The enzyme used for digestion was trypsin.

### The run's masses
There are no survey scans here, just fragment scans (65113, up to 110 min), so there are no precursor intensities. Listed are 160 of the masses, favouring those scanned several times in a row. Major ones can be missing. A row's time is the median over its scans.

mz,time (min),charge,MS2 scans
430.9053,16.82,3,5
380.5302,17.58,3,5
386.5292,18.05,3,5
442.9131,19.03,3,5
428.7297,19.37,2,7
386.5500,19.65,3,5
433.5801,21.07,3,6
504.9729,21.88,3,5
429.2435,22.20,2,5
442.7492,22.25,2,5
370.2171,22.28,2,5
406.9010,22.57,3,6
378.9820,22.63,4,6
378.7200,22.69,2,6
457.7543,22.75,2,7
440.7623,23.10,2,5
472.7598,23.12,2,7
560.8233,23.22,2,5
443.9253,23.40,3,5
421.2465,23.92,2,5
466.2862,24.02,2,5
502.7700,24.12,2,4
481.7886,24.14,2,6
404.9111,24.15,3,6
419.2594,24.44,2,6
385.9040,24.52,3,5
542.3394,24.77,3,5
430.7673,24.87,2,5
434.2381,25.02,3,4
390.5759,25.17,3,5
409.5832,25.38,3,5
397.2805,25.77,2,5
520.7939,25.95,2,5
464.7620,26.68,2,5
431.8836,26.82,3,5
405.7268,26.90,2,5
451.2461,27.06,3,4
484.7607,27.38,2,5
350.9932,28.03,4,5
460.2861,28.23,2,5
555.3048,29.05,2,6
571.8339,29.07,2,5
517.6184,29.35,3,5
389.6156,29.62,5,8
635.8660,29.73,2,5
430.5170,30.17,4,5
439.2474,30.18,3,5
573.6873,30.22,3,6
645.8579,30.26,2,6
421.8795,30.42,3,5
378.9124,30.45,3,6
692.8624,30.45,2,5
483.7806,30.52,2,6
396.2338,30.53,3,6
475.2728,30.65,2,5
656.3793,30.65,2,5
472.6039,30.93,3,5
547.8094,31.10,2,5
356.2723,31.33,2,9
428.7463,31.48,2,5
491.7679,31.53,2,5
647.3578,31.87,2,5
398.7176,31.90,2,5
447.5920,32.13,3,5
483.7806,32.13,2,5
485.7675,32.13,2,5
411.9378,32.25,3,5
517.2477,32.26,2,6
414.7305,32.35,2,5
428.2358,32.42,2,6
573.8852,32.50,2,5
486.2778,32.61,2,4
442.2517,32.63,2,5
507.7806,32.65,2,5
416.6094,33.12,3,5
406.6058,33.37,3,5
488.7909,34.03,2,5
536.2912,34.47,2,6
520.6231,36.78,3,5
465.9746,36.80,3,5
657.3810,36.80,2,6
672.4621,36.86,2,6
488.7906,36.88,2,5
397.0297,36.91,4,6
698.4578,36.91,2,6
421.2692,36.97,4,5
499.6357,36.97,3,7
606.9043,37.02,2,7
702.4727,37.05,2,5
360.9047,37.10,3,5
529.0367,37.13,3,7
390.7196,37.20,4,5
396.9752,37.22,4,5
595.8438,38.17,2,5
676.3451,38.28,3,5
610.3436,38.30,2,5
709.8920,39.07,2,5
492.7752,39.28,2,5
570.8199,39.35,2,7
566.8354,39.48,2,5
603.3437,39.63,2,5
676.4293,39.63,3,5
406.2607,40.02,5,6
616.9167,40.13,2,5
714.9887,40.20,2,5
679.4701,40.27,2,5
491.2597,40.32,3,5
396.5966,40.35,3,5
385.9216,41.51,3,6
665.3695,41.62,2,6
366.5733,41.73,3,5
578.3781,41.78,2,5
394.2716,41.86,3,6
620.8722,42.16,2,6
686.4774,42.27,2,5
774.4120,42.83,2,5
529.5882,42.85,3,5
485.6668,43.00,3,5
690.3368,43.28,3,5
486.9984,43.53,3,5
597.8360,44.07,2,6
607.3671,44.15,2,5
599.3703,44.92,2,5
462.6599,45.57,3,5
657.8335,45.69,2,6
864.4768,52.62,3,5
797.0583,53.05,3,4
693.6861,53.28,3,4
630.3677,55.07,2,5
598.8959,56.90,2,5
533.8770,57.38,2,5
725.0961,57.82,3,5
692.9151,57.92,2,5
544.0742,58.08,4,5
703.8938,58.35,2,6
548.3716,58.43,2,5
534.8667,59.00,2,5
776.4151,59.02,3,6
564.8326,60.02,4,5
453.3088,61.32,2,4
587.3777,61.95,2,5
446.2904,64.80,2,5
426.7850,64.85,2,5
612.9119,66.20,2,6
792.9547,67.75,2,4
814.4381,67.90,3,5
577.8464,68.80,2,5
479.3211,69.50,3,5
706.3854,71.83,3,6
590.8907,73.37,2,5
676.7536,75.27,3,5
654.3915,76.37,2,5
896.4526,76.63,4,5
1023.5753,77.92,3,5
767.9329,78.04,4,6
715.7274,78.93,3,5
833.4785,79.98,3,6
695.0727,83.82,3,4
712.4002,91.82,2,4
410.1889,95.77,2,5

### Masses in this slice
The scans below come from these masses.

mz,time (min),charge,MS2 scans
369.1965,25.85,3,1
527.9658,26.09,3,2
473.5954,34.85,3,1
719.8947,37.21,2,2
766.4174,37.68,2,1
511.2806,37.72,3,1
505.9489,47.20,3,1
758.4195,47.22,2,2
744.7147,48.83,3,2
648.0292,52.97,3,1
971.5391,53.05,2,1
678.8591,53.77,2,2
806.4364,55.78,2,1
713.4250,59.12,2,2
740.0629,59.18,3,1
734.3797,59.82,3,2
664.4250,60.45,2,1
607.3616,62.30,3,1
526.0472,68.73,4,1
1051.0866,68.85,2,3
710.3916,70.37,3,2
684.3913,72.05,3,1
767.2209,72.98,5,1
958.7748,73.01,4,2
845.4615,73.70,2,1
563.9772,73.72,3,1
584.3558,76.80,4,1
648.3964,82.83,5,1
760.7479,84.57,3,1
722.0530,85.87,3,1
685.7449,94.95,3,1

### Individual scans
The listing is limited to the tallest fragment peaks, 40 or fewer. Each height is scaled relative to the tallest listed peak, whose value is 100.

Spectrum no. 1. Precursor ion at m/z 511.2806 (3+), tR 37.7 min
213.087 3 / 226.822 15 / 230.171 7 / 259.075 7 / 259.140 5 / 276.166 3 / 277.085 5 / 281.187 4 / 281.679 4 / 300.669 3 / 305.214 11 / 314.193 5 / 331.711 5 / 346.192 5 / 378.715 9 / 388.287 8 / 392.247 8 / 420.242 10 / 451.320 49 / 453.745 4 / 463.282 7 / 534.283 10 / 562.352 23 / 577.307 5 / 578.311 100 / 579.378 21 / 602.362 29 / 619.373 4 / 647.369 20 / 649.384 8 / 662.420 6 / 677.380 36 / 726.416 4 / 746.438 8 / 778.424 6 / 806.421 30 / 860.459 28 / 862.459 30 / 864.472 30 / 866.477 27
Labelled peaks:
- 578.311: b3
- 451.320: y1
- 677.380: b4
- 806.421: b5
- 562.352: y2-NH3
- 579.378: y2
- 305.214: tag ion
- 649.384: a4
- 392.247: b1
- 463.282: b2
- 259.075: EM[+15.9949]-H2O internal
- 778.424: a5
- 662.420: y3-CH4SO
- 277.085: EM[+15.9949] internal
- 281.679: y2-NH3++
- 726.416: y3
Rank 1: [+304.2071]-SADVEM[+15.9949]QK[+304.2071]
Confidence in the match: 0.99

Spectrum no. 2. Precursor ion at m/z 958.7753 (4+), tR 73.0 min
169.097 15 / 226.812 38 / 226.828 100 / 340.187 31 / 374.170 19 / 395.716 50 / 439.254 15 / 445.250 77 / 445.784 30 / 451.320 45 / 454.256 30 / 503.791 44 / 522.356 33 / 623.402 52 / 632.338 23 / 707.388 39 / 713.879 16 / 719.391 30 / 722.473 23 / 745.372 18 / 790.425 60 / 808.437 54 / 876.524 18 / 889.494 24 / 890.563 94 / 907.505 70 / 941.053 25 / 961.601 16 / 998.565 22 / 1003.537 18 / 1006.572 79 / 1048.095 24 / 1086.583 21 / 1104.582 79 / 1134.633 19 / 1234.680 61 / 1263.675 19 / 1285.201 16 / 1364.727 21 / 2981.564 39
Labelled peaks:
- 890.563: y6
- 1006.572: b7
- 907.505: b6
- 1234.680: y18++
- 790.425: b5-H2O
- 808.437: b5
- 623.402: y3
- 451.320: y1
- 707.388: b4
- 522.356: y2
- 445.784: y6++
- 941.053: y13++
- 889.494: b6-H2O
- 1048.095: y15++
- 722.473: y4
- 998.565: y14++
- 1364.727: b10
- 1134.633: b8
- 374.170: PEF internal
- 1263.675: b9
- 876.524: y12++
- 1285.201: y19++
- 961.601: y7
- 169.097: AP internal
Rank 1: [+304.2071]-TETATVVQETPEFVDEGAK[+304.2071]ETAPAVTAK[+304.2071]
Confidence in the match: 0.99

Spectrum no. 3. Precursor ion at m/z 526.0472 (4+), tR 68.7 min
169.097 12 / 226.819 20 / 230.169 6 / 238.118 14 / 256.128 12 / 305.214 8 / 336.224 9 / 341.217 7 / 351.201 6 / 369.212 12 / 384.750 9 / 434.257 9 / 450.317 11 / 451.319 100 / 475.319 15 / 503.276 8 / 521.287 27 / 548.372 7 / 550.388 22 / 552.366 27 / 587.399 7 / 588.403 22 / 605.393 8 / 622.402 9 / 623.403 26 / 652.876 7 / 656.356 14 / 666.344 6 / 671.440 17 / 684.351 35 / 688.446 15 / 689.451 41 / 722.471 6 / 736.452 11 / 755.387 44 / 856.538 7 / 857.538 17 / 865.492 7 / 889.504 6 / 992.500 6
Labelled peaks:
- 451.319: y1
- 755.387: b4
- 684.351: b3
- 521.287: b2
- 550.388: y2
- 656.356: a3
- 238.118: PGT-H2O internal
- 369.212: PGTI internal
- 256.128: PGT internal
- 169.097: AP internal
- 736.452: y4
- 434.257: b1
- 305.214: tag ion
- 503.276: b2-H2O
- 865.492: y5
- 666.344: b3-H2O
- 992.500: b7-H2O
Rank 1: [+304.2071]-ESYAPGTIIEGEVK[+304.2071]
Confidence in the match: 0.99

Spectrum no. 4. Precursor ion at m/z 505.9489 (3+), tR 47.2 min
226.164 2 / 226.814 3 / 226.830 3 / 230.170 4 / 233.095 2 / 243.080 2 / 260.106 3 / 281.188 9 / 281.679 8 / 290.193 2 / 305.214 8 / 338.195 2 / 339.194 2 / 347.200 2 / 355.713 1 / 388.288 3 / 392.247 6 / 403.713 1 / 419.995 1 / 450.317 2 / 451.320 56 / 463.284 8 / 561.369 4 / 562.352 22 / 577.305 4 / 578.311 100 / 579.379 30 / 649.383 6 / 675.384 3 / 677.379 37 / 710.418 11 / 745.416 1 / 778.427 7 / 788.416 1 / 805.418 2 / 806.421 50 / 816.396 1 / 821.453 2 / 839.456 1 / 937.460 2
Against scan 1, the neutral mass is about 16.00 Da lighter. Shared peaks include scan 1's b1, b2, b3, b4, b5, y1 and y2. Moved by the same mass: that scan's y3 to 710.418.
Labelled peaks:
- 578.311: b3
- 451.320: y1
- 806.421: b5
- 677.379: b4
- 579.379: y2
- 562.352: y2-NH3
- 710.418: y3
- 463.284: b2
- 281.679: y2-NH3++
- 305.214: tag ion
- 778.427: a5
- 649.383: a4
- 392.247: b1
- 561.369: y2-H2O
- 260.106: MQ internal
- 821.453: y4-H2O
- 226.164: y1++
- 937.460: b6
- 290.193: y2++
- 347.200: y3-NH3++
- 839.456: y4
- 788.416: b5-H2O
- 355.713: y3++
Rank 1: [+304.2071]-SADVEMQK[+304.2071]
Confidence in the match: 0.99

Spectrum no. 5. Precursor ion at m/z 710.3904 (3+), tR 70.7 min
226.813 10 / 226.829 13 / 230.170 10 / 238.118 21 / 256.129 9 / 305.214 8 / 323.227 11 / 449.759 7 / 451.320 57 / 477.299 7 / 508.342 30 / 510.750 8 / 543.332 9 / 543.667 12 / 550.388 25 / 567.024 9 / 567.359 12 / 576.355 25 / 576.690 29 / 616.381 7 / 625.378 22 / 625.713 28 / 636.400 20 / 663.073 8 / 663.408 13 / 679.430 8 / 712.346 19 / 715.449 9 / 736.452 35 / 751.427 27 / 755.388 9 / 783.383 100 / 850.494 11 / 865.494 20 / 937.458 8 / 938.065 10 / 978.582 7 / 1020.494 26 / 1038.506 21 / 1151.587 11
Against scan 3, the neutral mass is about 27.99 Da heavier. Shared peaks include that scan's y1, y2, y4 and y5. Moved by the same mass: that scan's b3 to 712.346, b4 to 783.383.
Labelled peaks:
- 783.383: b4
- 451.320: y1
- 736.452: y4
- 1020.494: b7-H2O
- 550.388: y2
- 1038.506: b7
- 238.118: PGT-H2O internal
- 865.494: y5
- 712.346: b3
- 1151.587: b8
- 256.129: PGT internal
- 755.388: a4
- 305.214: tag ion
- 937.458: b6
- 679.430: y3
- 978.582: y6
Rank 1: [+304.2071]-ES[+27.9949]YAPGTIIEGEVK[+304.2071]
Confidence in the match: 0.85
Not ruled out: anything else (confidence 0.15)

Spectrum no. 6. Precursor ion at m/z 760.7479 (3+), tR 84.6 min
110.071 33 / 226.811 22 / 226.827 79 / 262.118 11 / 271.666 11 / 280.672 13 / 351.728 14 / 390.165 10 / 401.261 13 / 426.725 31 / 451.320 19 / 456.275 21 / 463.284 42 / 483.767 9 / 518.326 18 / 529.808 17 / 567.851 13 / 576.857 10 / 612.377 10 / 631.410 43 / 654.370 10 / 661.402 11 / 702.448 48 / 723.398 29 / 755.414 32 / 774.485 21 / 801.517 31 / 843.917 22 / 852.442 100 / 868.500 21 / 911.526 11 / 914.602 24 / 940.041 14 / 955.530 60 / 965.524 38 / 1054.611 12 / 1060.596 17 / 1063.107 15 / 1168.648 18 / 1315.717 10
Labelled peaks:
- 852.442: b5
- 955.530: y8
- 463.284: b2
- 965.524: b6
- 110.071: H immonium
- 755.414: y6
- 723.398: b4
- 868.500: y7
- 1168.648: y10
- 1054.611: y9
- 262.118: FN internal
- 1315.717: y11
- 654.370: y5
- 390.165: PYE internal
Rank 1: [+304.2071]-GTPYEIFNVSLTQTLHR
Confidence in the match: 0.99

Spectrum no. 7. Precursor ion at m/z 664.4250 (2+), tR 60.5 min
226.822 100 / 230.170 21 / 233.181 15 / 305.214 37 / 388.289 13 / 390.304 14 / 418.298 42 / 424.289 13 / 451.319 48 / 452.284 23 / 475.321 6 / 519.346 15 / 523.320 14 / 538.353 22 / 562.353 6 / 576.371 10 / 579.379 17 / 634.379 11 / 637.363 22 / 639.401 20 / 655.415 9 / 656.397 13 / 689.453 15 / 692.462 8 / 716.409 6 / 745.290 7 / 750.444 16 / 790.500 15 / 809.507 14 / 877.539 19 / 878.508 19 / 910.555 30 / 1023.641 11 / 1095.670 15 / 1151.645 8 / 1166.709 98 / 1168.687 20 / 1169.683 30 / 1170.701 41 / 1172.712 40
Labelled peaks:
- 451.319: y1
- 418.298: b1
- 305.214: tag ion
- 910.555: y6
- 538.353: y2
- 639.401: y3
- 877.539: b6
- 519.346: b2
- 790.500: b5
- 689.453: b4
- 390.304: a1
- 809.507: y5
- 576.371: b3
- 655.415: p-H2O++
Rank 1: [+304.2071]-ITGLTSK[+304.2071]
Confidence in the match: 0.99

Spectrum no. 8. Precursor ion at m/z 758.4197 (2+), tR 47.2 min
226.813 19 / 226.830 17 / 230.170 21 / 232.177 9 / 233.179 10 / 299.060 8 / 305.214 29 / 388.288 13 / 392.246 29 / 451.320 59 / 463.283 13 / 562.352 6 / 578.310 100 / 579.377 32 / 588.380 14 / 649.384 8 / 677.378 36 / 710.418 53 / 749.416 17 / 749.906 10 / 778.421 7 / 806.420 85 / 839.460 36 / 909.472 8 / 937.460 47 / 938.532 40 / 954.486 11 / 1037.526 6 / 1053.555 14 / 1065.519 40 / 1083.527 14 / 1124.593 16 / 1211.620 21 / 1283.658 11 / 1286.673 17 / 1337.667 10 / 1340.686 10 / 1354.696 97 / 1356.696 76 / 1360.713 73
Same neutral mass as scan 4, in a different charge state and at about the same time. Shared peaks include scan 4's b3, b4, b5, b6, y1, y2, y3 and y4.
Labelled peaks:
- 578.310: b3
- 806.420: b5
- 451.320: y1
- 710.418: y3
- 937.460: b6
- 1065.519: b7
- 938.532: y5
- 839.460: y4
- 677.378: b4
- 579.377: y2
- 305.214: tag ion
- 392.246: b1
- 749.416: p-H2O++
- 1124.593: y7
- 1053.555: y6
- 463.283: b2
- 749.906: p-NH3++
- 909.472: a6
- 649.384: a4
- 778.421: a5
- 562.352: y2-NH3
- 1037.526: a7
Rank 1: [+304.2071]-SADVEMQK[+304.2071]
Confidence in the match: 0.99

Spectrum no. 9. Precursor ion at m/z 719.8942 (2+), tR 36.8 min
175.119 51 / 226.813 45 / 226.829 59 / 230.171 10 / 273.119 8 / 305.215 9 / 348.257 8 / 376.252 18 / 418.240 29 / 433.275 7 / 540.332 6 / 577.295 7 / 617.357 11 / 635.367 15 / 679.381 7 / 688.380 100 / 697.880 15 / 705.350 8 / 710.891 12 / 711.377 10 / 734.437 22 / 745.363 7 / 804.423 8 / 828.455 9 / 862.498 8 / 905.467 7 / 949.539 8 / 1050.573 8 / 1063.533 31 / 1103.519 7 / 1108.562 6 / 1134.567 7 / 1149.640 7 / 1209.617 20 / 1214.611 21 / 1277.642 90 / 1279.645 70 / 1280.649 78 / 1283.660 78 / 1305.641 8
Labelled peaks:
- 175.119: y1
- 1063.533: y10
- 734.437: b5
- 376.252: b1
- 635.367: b4
- 710.891: p-H2O++
- 617.357: b4-H2O
- 711.377: p-NH3++
- 305.215: tag ion
- 705.350: y6
- 273.119: y2-NH3
- 804.423: y7
- 348.257: a1
- 862.498: b6
- 949.539: b7
- 1050.573: b8
- 905.467: y8
- 1149.640: b9
- 433.275: b2
- 577.295: y5
Rank 1: [+304.2071]-AGTTVQSTVDR
Confidence in the match: 0.99

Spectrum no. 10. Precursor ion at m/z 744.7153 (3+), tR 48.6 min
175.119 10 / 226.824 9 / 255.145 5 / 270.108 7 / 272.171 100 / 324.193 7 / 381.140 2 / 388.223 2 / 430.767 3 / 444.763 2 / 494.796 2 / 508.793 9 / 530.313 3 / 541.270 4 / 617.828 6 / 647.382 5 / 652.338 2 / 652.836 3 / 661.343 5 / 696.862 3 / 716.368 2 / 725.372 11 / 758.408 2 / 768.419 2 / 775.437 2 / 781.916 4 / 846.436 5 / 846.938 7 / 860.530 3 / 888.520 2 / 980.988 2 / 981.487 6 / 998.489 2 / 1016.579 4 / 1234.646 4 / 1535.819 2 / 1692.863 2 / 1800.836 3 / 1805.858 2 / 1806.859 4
Labelled peaks:
- 272.171: y2
- 725.372: b10++
- 175.119: y1
- 508.793: b6++
- 270.108: PGD internal
- 324.193: b3++
- 846.938: b12++ isotope
- 617.828: b7++
- 647.382: b3
- 255.145: y2-NH3
- 661.343: b8++
- 846.436: b12++
- 781.916: b11++
- 1234.646: b7
- 541.270: y5
- 1016.579: b6
- 696.862: b9++
- 652.836: b8-NH3++
- 860.530: a5
- 444.763: b5++
- 888.520: b5
- 980.988: b15++
- 998.489: y10
- 775.437: b4
- 758.408: b4-NH3
- 716.368: b10-H2O++
- 388.223: b4++
- 652.338: b8-H2O++
Rank 1: [+304.2071]-RADQIQW[+31.9898]SAGIEPGDPR
Confidence in the match: 0.90

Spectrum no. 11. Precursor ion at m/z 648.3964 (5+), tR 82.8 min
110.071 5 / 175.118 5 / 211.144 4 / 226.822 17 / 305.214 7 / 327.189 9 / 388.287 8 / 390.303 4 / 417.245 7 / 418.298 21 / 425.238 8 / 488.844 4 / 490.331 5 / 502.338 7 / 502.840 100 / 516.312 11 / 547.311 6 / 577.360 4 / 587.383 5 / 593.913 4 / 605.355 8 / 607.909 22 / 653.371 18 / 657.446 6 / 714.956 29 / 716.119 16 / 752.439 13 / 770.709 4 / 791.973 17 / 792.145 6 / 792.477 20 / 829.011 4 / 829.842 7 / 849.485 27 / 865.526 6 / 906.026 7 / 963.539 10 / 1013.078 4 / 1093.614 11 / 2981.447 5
Labelled peaks:
- 502.840: b4++
- 714.956: b8++
- 607.909: b6++
- 418.298: b1
- 792.477: y11++ isotope
- 653.371: y5
- 791.973: y11++
- 752.439: y6
- 1093.614: y9
- 516.312: y4
- 327.189: y5++
- 425.238: PLVD internal
- 417.245: y3
- 305.214: tag ion
- 547.311: y9++
- 657.446: b7++
- 865.526: y7
- 110.071: H immonium
- 175.118: y1
- 587.383: PGK[+304.2071] internal
- 490.331: GK[+304.2071] internal
- 390.303: a1
- 211.144: PL internal
Rank 1: [+304.2071]-LPGK[+304.2071]PLVDINGK[+304.2071]PMIVHVLER
Confidence in the match: 0.99

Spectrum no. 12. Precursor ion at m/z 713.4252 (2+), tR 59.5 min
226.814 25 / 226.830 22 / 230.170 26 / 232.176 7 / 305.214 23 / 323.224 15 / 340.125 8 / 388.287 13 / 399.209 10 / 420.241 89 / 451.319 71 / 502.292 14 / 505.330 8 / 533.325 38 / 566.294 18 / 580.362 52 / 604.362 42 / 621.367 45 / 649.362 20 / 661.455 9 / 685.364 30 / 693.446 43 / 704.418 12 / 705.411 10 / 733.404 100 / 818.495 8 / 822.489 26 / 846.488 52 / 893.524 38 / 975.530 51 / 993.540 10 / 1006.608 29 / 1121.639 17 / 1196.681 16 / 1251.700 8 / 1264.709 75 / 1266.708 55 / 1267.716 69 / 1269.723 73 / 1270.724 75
Labelled peaks:
- 733.404: b4
- 420.241: b1
- 451.319: y1
- 580.362: y2
- 846.488: b5
- 975.530: b6
- 693.446: y3
- 604.362: b3
- 533.325: b2
- 893.524: y5
- 1006.608: y6
- 822.489: y4
- 305.214: tag ion
- 704.418: p-H2O++
- 705.411: a4
- 505.330: a2
- 818.495: a5
Rank 1: [+304.2071]-DIAEIEK[+304.2071]
Confidence in the match: 0.99

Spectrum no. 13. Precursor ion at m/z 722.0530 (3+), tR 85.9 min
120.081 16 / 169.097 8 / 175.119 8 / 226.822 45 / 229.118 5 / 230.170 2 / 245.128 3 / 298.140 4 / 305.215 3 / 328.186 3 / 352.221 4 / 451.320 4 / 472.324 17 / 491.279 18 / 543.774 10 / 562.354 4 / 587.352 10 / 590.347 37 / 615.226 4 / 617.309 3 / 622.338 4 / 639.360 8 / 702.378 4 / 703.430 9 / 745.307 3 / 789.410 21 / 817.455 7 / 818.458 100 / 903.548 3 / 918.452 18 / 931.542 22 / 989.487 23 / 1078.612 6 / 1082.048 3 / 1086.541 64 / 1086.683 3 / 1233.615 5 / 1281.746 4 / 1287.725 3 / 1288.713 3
Labelled peaks:
- 818.458: b5
- 1086.541: y10
- 590.347: b3
- 989.487: y9
- 931.542: b6
- 789.410: y7
- 918.452: y8
- 491.279: b2
- 472.324: y4
- 120.081: F immonium
- 543.774: y10++
- 587.352: y5
- 703.430: b4
- 175.119: y1
- 169.097: PA internal
- 1078.612: b7
- 229.118: EV internal
- 1233.615: y11
- 298.140: PAE internal
- 562.354: a3
- 702.378: y6
- 615.226: PAESDD internal
- 903.548: a6
- 305.215: tag ion
- 617.309: y11++
- 328.186: VID internal
- 245.128: FP internal
Rank 1: [+304.2071]-GEVIDIFPAESDDIALR
Confidence in the match: 0.99

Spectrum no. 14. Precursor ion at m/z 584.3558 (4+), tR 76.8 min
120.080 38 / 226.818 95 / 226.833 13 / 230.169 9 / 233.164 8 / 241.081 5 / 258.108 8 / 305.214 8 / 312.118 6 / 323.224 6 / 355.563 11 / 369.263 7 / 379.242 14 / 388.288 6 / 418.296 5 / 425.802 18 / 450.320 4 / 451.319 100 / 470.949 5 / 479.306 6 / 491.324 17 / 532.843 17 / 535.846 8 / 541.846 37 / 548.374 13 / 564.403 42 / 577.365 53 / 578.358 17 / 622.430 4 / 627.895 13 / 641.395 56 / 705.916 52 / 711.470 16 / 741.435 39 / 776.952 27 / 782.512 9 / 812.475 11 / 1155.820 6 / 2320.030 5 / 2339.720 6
Labelled peaks:
- 451.319: y1
- 641.395: b6++
- 577.365: b5++
- 705.916: b7++
- 564.403: y2
- 741.435: b8++
- 120.080: F immonium
- 541.846: b4++
- 776.952: b9++
- 425.802: b2++
- 491.324: b3++
- 532.843: b4-H2O++
- 711.470: y3
- 812.475: b10++
- 782.512: y4
- 305.214: tag ion
- 258.108: QE internal
- 369.263: b1++
Rank 1: [+304.2071]-K[+304.2071]IMTAQEAAAFIK[+304.2071]
Confidence in the match: 0.99

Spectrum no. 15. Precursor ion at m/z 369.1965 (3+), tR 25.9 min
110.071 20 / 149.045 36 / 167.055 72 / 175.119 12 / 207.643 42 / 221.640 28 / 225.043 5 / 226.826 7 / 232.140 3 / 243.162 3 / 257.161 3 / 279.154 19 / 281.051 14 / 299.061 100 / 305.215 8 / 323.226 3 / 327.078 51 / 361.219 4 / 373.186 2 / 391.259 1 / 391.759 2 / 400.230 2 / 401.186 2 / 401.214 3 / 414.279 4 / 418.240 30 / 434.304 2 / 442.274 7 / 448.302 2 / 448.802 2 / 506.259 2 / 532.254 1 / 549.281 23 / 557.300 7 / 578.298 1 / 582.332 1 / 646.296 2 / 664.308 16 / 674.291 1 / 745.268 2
Labelled peaks:
- 418.240: y4
- 221.640: b1++
- 549.281: y5
- 110.071: H immonium
- 279.154: b2++
- 664.308: y6
- 175.119: y1
- 305.215: tag ion
- 442.274: b1
- 557.300: b2
- 361.219: y3
- 414.279: a1
- 257.161: y2-NH3
- 401.214: y4-NH3
- 646.296: y6-H2O
- 373.186: b4++
- 400.230: y4-H2O
- 532.254: y5-NH3
Rank 1: [+304.2071]-HDMGSVR
Confidence in the match: 0.99

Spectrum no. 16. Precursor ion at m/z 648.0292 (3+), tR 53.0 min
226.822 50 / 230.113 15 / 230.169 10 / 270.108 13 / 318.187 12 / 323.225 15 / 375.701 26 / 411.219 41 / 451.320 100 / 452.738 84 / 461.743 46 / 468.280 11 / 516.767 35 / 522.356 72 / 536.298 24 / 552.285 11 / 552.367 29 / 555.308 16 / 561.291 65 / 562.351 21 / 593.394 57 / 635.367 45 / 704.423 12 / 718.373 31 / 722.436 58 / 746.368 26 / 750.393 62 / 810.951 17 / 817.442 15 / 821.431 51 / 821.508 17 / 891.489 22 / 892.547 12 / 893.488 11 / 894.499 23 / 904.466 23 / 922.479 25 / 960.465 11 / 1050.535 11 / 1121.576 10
Labelled peaks:
- 451.320: y1
- 522.356: y2
- 750.393: b5
- 722.436: y4
- 593.394: y3
- 821.431: b6
- 635.367: b4
- 922.479: b7
- 536.298: b3
- 904.466: b7-H2O
- 821.508: y5
- 230.113: TQ internal
- 704.423: y4-H2O
- 892.547: y6
- 1050.535: b8
- 1121.576: b9
Rank 1: [+304.2071]-GSSVDATQAVEAAK[+304.2071]
Confidence in the match: 0.99

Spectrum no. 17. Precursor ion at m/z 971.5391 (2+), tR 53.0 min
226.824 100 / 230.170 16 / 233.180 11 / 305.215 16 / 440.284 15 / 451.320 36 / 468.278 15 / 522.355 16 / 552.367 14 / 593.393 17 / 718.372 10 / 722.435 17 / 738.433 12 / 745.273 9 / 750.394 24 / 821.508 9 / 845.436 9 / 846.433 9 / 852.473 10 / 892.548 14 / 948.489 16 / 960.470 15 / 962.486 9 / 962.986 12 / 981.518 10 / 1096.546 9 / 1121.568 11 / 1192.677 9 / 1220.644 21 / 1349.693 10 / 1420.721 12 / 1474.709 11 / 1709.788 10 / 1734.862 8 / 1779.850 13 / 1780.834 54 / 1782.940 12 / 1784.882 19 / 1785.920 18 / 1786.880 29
Same neutral mass as scan 16, at another charge and at about the same time. Shared peaks include that scan's b5, b9, y1, y2, y3, y4, y5 and y6.
Labelled peaks:
- 451.320: y1
- 750.394: b5
- 1220.644: b10
- 593.393: y3
- 722.435: y4
- 522.355: y2
- 305.215: tag ion
- 892.548: y6
- 1420.721: b12
- 1121.568: b9
- 1349.693: b11
- 1192.677: y9
- 821.508: y5
Rank 1: [+304.2071]-GSSVDATQAVEAAK[+304.2071]
Confidence in the match: 0.99

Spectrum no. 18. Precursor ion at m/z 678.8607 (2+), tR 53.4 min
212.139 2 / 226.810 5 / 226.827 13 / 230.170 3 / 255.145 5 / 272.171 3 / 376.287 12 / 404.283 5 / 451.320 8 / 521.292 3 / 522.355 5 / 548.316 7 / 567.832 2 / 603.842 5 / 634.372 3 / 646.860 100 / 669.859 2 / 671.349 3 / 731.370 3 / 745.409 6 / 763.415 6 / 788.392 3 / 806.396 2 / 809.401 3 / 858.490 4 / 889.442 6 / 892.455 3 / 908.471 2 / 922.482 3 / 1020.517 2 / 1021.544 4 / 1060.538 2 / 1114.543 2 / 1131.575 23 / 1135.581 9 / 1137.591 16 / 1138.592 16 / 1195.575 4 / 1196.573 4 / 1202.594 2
Labelled peaks:
- 646.860: p-CH4SO++
- 376.287: a1
- 548.316: y4
- 889.442: y7-CH4SO
- 255.145: y2-NH3
- 404.283: b1
- 1021.544: b6-CH4SO
- 858.490: b5-CH4SO
- 788.392: y6-H2O
- 272.171: y2
- 809.401: b4
- 922.482: b5
- 806.396: y6
- 669.859: p-H2O++
Rank 1: [+304.2071]-VM[+15.9949]EELYPR
Confidence in the match: 0.90

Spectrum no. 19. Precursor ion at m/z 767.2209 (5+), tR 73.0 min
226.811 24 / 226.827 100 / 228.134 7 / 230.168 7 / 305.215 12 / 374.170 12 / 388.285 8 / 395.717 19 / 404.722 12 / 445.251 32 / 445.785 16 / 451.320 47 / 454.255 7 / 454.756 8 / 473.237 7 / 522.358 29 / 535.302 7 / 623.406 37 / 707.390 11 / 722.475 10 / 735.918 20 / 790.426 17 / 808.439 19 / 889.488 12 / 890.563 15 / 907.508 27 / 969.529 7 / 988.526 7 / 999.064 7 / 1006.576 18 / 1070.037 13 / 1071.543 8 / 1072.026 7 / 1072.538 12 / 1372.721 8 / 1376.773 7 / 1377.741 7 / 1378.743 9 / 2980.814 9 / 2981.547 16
The same neutral mass as scan 2, in a different charge state and at about the same time. The peaks in common include that scan's b6, b7, y1, y2, y3, y4, y6 and y6++.
Labelled peaks:
- 451.320: y1
- 623.406: y3
- 522.358: y2
- 907.508: b6
- 808.439: b5
- 1006.576: b7
- 790.426: b5-H2O
- 445.785: y6++
- 890.563: y6
- 305.215: tag ion
- 374.170: PEF internal
- 889.488: b6-H2O
- 707.390: b4
- 722.475: y4
- 535.302: b2
- 473.237: PEFV internal
- 228.134: VQ internal
Rank 1: [+304.2071]-TETATVVQETPEFVDEGAK[+304.2071]ETAPAVTAK[+304.2071]
Confidence in the match: 0.90

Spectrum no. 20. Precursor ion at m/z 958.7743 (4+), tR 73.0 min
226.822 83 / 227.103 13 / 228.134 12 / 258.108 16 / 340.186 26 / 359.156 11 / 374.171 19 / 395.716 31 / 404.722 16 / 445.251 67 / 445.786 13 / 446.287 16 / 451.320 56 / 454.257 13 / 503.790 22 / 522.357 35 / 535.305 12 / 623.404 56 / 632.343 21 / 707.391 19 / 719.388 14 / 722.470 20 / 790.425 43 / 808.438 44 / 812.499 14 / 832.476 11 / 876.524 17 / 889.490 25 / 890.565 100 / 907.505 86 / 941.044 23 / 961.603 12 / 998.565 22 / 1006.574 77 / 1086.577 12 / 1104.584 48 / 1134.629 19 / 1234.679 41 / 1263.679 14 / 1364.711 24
The same neutral mass as scan 19, in a different charge state and at about the same time. Shared peaks include scan 19's b6, b7, y1, y2, y3, y4, y6 and y6++.
Labelled peaks:
- 890.565: y6
- 907.505: b6
- 1006.574: b7
- 451.320: y1
- 623.404: y3
- 808.438: b5
- 790.425: b5-H2O
- 1234.679: y18++
- 522.357: y2
- 889.490: b6-H2O
- 1364.711: b10
- 941.044: y13++
- 998.565: y14++
- 722.470: y4
- 707.391: b4
- 1134.629: b8
- 374.171: PEF internal
- 876.524: y12++
- 258.108: QE internal
- 812.499: y10++
- 1263.679: b9
- 227.103: PE internal
- 445.786: y6++
- 228.134: VQ internal
- 961.603: y7
- 535.305: b2
- 359.156: QET internal
Rank 1: [+304.2071]-TETATVVQETPEFVDEGAK[+304.2071]ETAPAVTAK[+304.2071]
Confidence in the match: 0.99

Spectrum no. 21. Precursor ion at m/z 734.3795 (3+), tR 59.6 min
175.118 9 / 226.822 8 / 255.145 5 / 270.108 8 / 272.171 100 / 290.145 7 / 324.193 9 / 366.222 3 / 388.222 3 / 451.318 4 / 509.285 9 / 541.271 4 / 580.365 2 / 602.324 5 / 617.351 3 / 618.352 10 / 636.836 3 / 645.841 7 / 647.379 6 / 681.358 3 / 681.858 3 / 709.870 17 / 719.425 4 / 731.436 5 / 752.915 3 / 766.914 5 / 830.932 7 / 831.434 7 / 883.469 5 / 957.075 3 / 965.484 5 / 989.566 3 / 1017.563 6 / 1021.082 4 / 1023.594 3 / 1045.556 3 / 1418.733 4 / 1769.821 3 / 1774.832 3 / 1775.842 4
Relative to scan 10, the neutral mass is about 31.01 Da lighter. Recurring here: that scan's b3, b3++, b4++, y1, y2 and y5. Shifted by that mass, divided by the ion's charge: scan 10's b7++ to 602.324, b8++ to 645.841, b9++ to 681.358, b10++ to 709.870, b12++ to 830.932.
Labelled peaks:
- 272.171: y2
- 709.870: b10++
- 324.193: b3++
- 175.118: y1
- 509.285: b6++
- 270.108: PGD internal
- 831.434: b12++ isotope
- 830.932: b12++
- 645.841: b8++
- 1017.563: b6
- 647.379: b3
- 255.145: y2-NH3
- 965.484: b15++
- 602.324: b7++
- 541.271: y5
- 1418.733: b10
- 636.836: b8-H2O++
- 681.858: b9++ isotope
- 388.222: b4++
- 681.358: b9++
- 989.566: a6
Rank 1: [+304.2071]-RADQIQ[+0.9840]WSAGIEPGDPR
Confidence in the match: 0.95

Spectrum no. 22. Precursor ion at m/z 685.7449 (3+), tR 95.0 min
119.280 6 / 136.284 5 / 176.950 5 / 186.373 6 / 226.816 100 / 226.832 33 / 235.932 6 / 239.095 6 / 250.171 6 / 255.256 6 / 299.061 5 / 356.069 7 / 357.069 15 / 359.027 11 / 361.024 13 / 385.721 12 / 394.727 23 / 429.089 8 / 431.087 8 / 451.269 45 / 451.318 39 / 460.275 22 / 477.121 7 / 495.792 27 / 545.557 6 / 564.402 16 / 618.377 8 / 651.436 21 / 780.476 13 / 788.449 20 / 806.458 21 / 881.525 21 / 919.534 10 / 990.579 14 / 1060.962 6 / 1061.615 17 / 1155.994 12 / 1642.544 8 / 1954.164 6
Labelled peaks:
- 451.318: y1
- 651.436: y3
- 881.525: y5
- 806.458: b5
- 788.449: b5-H2O
- 1061.615: b8
- 564.402: y2
- 990.579: b7
- 780.476: y4
- 919.534: b6
- 618.377: b3
Rank 1: [+304.2071]-ALESTLAAITESLK[+304.2071]
Confidence in the match: 0.99

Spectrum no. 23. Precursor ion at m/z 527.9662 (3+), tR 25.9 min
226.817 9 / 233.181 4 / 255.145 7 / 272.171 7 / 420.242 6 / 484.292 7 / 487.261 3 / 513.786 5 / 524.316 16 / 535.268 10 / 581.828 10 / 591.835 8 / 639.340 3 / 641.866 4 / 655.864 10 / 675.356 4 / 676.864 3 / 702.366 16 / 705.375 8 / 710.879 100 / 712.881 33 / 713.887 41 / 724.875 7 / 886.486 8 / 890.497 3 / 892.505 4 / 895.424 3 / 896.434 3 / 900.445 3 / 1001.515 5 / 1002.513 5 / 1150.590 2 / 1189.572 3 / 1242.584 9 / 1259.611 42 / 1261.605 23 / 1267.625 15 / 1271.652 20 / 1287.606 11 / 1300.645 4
Labelled peaks:
- 524.316: y6++
- 581.828: y7++
- 535.268: b2
- 655.864: b6++
- 591.835: b5++
- 272.171: y2
- 255.145: y2-NH3
- 484.292: b3++
- 420.242: b1
- 487.261: y4
Rank 1: [+304.2071]-DDK[+304.2071]QSQPR
Confidence in the match: 0.99

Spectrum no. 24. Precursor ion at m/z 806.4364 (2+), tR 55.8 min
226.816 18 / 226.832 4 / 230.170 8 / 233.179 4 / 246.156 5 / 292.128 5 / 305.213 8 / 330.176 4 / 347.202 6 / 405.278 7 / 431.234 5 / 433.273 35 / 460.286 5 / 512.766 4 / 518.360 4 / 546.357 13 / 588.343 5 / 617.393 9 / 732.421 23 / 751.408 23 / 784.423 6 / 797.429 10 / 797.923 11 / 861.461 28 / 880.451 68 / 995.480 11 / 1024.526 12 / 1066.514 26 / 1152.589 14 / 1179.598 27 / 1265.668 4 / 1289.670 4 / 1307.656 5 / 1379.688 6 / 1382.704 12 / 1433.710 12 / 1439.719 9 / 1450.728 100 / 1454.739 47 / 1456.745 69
Labelled peaks:
- 880.451: y7
- 433.273: b1
- 861.461: b5
- 1179.598: y10
- 1066.514: y9
- 732.421: b4
- 751.408: y6
- 1152.589: b7
- 546.357: b2
- 1024.526: b6
- 797.923: p-NH3++
- 995.480: y8
- 797.429: p-H2O++
- 617.393: b3
- 305.213: tag ion
- 405.278: a1
- 347.202: y3
- 292.128: YQ internal
- 588.343: y5
- 246.156: y2
- 460.286: y4
- 330.176: y3-NH3
- 518.360: a2
- 1265.668: b8
Rank 1: [+304.2071]-QIADEYQLTAR
Confidence in the match: 0.99

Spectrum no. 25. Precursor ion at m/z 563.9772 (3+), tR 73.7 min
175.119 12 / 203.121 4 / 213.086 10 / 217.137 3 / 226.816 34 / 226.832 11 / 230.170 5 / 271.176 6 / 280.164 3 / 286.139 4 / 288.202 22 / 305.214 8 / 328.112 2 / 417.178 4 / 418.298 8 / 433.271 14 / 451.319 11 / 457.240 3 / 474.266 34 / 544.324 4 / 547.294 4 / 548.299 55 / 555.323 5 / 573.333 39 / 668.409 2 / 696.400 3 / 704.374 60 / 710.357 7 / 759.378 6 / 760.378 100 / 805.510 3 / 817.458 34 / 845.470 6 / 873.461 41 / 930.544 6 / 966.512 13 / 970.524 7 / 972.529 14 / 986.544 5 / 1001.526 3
Labelled peaks:
- 760.378: b4
- 704.374: y6
- 548.299: b2
- 873.461: b5
- 573.333: y5
- 817.458: y7
- 474.266: y4
- 288.202: y2
- 433.271: b1
- 175.119: y1
- 213.086: DP internal
- 305.214: tag ion
- 845.470: a5
- 271.176: y2-NH3
- 930.544: y8
- 555.323: y5-H2O
- 986.544: b6
- 286.139: VGE internal
- 417.178: MVGE internal
- 457.240: y4-NH3
- 328.112: DPD internal
Rank 1: [+304.2071]-QDPDIIMVGEIR
Confidence in the match: 0.99

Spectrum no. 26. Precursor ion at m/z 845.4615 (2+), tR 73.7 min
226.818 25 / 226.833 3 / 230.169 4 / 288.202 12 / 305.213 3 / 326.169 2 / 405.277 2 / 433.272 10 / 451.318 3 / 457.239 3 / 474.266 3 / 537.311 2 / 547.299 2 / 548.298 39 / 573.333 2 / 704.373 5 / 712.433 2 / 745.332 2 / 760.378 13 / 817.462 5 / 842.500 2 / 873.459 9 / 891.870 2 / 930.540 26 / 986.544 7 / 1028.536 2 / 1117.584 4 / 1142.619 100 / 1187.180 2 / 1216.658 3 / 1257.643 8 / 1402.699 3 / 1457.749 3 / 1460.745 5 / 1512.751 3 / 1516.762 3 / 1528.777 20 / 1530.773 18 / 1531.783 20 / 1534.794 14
Same neutral mass as scan 25, in a different charge state and at about the same time. Recurring here: scan 25's b5, b6, y2, y4, y5, y6, y7 and y8.
Labelled peaks:
- 1142.619: y10
- 548.298: b2
- 930.540: y8
- 760.378: b4
- 288.202: y2
- 433.272: b1
- 873.459: b5
- 1257.643: y11
- 986.544: b6
- 704.373: y6
- 817.462: y7
- 1117.584: b7
- 305.213: tag ion
- 1216.658: b8
- 474.266: y4
- 457.239: y4-NH3
- 1028.536: y9-NH3
- 326.169: PDI internal
- 573.333: y5
- 405.277: a1
Rank 1: [+304.2071]-QDPDIIMVGEIR
Confidence in the match: 0.99

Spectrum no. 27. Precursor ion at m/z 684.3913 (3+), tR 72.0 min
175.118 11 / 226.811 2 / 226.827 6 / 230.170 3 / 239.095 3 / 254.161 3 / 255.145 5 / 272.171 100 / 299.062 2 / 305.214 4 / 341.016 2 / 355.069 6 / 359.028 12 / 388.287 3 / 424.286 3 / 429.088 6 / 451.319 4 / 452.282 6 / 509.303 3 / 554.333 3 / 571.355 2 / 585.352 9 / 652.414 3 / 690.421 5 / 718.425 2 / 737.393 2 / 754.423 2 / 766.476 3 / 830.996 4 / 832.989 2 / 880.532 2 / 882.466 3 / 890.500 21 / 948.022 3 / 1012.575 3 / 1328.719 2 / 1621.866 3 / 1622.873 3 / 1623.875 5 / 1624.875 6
Labelled peaks:
- 272.171: y2
- 890.500: b11++
- 175.118: y1
- 585.352: b5++
- 452.282: b1
- 255.145: y2-NH3
- 690.421: b7++
- 305.214: tag ion
- 509.303: b2
- 254.161: y2-H2O
- 424.286: a1
- 882.466: y8
- 718.425: GPMK[+304.2071] internal
- 737.393: b4
- 832.989: b10++
Rank 1: [+304.2071]-FGPMK[+304.2071]PIGLDDPR
Confidence in the match: 0.99

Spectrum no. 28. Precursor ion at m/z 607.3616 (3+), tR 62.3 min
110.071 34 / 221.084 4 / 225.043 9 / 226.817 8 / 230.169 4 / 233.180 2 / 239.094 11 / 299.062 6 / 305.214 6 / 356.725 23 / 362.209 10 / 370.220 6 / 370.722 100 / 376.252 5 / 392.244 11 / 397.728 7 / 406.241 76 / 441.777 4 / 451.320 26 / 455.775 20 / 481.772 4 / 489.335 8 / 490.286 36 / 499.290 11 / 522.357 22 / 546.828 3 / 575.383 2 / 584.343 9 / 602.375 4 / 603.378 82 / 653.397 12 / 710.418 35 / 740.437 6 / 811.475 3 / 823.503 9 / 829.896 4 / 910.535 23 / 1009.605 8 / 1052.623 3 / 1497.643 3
Labelled peaks:
- 370.722: b4++
- 603.378: b3
- 406.241: b5++
- 490.286: b7-H2O++
- 710.418: y4
- 110.071: H immonium
- 451.320: y1
- 910.535: b6
- 522.357: y2
- 455.775: b6++
- 653.397: y3
- 499.290: b7++
- 362.209: b4-NH3++
- 823.503: y5
- 584.343: b9++
- 489.335: b2
- 1009.605: y7
- 397.728: b5-NH3++
- 740.437: b4
- 305.214: tag ion
- 376.252: b1
- 546.828: b8-H2O++
- 811.475: b5
- 575.383: a3
Rank 1: [+304.2071]-ALNHAVSLGMAK[+304.2071]
Confidence in the match: 0.99

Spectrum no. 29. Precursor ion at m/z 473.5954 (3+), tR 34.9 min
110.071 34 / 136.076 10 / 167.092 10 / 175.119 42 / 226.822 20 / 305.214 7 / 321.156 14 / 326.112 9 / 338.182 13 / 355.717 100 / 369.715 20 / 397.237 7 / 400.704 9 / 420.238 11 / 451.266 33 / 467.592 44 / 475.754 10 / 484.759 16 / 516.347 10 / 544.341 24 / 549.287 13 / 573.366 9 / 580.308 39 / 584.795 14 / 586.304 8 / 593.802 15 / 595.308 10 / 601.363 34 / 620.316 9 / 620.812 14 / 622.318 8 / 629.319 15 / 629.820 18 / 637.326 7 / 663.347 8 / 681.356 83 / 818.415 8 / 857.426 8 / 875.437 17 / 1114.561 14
Labelled peaks:
- 681.356: y5
- 467.592: p-H2O+++
- 175.119: y1
- 580.308: y4
- 451.266: y3
- 369.715: b3++
- 484.759: b5++
- 321.156: y2-NH3
- 338.182: y2
- 420.238: b4++
- 475.754: b5-H2O++
- 136.076: Y immonium
- 663.347: y5-H2O
- 305.214: tag ion
Rank 1: [+304.2071]-NRYTELYR
Confidence in the match: 0.85
Not ruled out: anything else (confidence 0.15)

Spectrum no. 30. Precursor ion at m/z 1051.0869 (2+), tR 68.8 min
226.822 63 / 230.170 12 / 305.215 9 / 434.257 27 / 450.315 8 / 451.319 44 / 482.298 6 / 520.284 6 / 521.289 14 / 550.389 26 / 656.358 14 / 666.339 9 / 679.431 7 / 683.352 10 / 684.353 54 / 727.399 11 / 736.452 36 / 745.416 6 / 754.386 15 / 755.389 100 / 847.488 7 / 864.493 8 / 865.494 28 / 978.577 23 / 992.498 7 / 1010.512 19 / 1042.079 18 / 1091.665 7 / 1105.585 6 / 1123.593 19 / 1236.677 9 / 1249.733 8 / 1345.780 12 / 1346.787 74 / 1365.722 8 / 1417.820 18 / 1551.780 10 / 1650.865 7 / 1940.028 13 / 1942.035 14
Same neutral mass as scan 3, in a different charge state and at about the same time. The peaks in common include that scan's b1, b2, b3, b4, y1, y2, y4 and y5.
Labelled peaks:
- 755.389: b4
- 1346.787: y10
- 684.353: b3
- 451.319: y1
- 736.452: y4
- 865.494: y5
- 434.257: b1
- 550.389: y2
- 978.577: y6
- 1123.593: b8
- 1010.512: b7
- 1042.079: p-H2O++
- 1417.820: y11
- 656.358: a3
- 521.289: b2
- 727.399: a4
- 1551.780: b12
- 666.339: b3-H2O
- 1236.677: b9
- 305.215: tag ion
- 1365.722: b10
- 1249.733: y9
- 1650.865: b13
- 992.498: b7-H2O
- 679.431: y3
- 1091.665: y7
- 847.488: y5-H2O
- 482.298: PGTII internal
- 1105.585: b8-H2O
Rank 1: [+304.2071]-ESYAPGTIIEGEVK[+304.2071]
Confidence in the match: 0.99

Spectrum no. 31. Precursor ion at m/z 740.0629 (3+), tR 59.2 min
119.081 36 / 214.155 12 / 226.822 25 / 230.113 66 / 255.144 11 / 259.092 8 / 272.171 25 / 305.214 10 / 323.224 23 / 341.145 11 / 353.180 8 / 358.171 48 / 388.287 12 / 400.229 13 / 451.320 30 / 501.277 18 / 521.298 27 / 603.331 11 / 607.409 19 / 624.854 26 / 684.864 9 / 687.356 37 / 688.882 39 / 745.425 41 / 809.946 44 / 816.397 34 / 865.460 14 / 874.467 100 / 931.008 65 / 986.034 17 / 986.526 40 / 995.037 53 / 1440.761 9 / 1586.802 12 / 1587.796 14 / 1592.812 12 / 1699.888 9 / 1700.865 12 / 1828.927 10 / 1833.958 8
Labelled peaks:
- 874.467: y11++
- 230.113: b2
- 931.008: y12++
- 995.037: y13++
- 358.171: b3
- 809.946: y10++
- 745.425: y9++
- 986.526: y13-NH3++
- 688.882: y8++
- 687.356: y5
- 816.397: y6
- 624.854: y7++
- 272.171: y2
- 501.277: y4
- 986.034: y13-H2O++
- 865.460: y11-H2O++
- 400.229: y3
- 1700.865: b11-NH3
- 341.145: b3-NH3
- 255.144: y2-NH3
- 305.214: tag ion
- 1699.888: b11-H2O
- 259.092: EE internal
Rank 1: TQQIEELQK[+304.2071]EWTQPR
Confidence in the match: 0.99

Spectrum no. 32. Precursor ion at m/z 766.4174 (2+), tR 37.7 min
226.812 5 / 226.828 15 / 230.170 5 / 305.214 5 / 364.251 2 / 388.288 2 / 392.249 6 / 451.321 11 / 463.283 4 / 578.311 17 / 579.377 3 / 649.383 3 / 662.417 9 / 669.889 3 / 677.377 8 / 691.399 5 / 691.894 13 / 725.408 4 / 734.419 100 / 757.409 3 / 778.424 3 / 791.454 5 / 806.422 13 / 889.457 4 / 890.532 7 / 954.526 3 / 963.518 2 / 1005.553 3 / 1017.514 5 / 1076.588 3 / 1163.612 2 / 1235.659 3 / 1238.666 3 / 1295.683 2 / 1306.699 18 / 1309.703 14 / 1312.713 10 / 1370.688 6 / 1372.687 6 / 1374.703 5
The same neutral mass as scan 1, in a different charge state and at about the same time. Recurring here: scan 1's b1, b2, b3, b4, b5, y1 and y2.
Labelled peaks:
- 734.419: p-CH4SO++
- 578.311: b3
- 806.422: b5
- 451.321: y1
- 662.417: y3-CH4SO
- 677.377: b4
- 890.532: y5-CH4SO
- 392.249: b1
- 791.454: y4-CH4SO
- 1017.514: b7-CH4SO
- 305.214: tag ion
- 463.283: b2
- 889.457: b6-CH4SO
- 649.383: a4
- 579.377: y2
- 757.409: p-H2O++
- 1076.588: y7-CH4SO
- 954.526: y5
- 778.424: a5
- 1005.553: y6-CH4SO
- 364.251: a1
Rank 1: [+304.2071]-SADVEM[+15.9949]QK[+304.2071]
Confidence in the match: 0.99

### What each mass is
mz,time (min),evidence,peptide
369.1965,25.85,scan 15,[+304.2071]-HDMGSVR
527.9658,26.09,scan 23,[+304.2071]-DDK[+304.2071]QSQPR
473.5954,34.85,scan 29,[+304.2071]-NRYTELYR
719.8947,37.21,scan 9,[+304.2071]-AGTTVQSTVDR
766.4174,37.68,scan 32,[+304.2071]-SADVEM[+15.9949]QK[+304.2071]
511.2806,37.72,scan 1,[+304.2071]-SADVEM[+15.9949]QK[+304.2071]
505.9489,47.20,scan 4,[+304.2071]-SADVEMQK[+304.2071]
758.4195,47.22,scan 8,[+304.2071]-SADVEMQK[+304.2071]
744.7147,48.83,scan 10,[+304.2071]-RADQIQW[+31.9898]SAGIEPGDPR
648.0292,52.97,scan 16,[+304.2071]-GSSVDATQAVEAAK[+304.2071]
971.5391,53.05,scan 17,[+304.2071]-GSSVDATQAVEAAK[+304.2071]
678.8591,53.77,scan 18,[+304.2071]-VM[+15.9949]EELYPR
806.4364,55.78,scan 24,[+304.2071]-QIADEYQLTAR
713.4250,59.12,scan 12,[+304.2071]-DIAEIEK[+304.2071]
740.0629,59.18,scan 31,TQQIEELQK[+304.2071]EWTQPR
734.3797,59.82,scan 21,[+304.2071]-RADQIQ[+0.9840]WSAGIEPGDPR
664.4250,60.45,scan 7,[+304.2071]-ITGLTSK[+304.2071]
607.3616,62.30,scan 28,[+304.2071]-ALNHAVSLGMAK[+304.2071]
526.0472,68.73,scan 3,[+304.2071]-ESYAPGTIIEGEVK[+304.2071]
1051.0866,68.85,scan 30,[+304.2071]-ESYAPGTIIEGEVK[+304.2071]
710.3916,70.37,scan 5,[+304.2071]-ES[+27.9949]YAPGTIIEGEVK[+304.2071]
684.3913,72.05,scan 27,[+304.2071]-FGPMK[+304.2071]PIGLDDPR
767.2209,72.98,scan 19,[+304.2071]-TETATVVQETPEFVDEGAK[+304.2071]ETAPAVTAK[+304.2071]
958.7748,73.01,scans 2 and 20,[+304.2071]-TETATVVQETPEFVDEGAK[+304.2071]ETAPAVTAK[+304.2071]
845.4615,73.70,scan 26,[+304.2071]-QDPDIIMVGEIR
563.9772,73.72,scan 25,[+304.2071]-QDPDIIMVGEIR
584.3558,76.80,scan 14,[+304.2071]-K[+304.2071]IMTAQEAAAFIK[+304.2071]
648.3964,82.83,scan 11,[+304.2071]-LPGK[+304.2071]PLVDINGK[+304.2071]PMIVHVLER
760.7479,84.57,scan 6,[+304.2071]-GTPYEIFNVSLTQTLHR
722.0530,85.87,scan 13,[+304.2071]-GEVIDIFPAESDDIALR
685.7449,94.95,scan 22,[+304.2071]-ALESTLAAITESLK[+304.2071]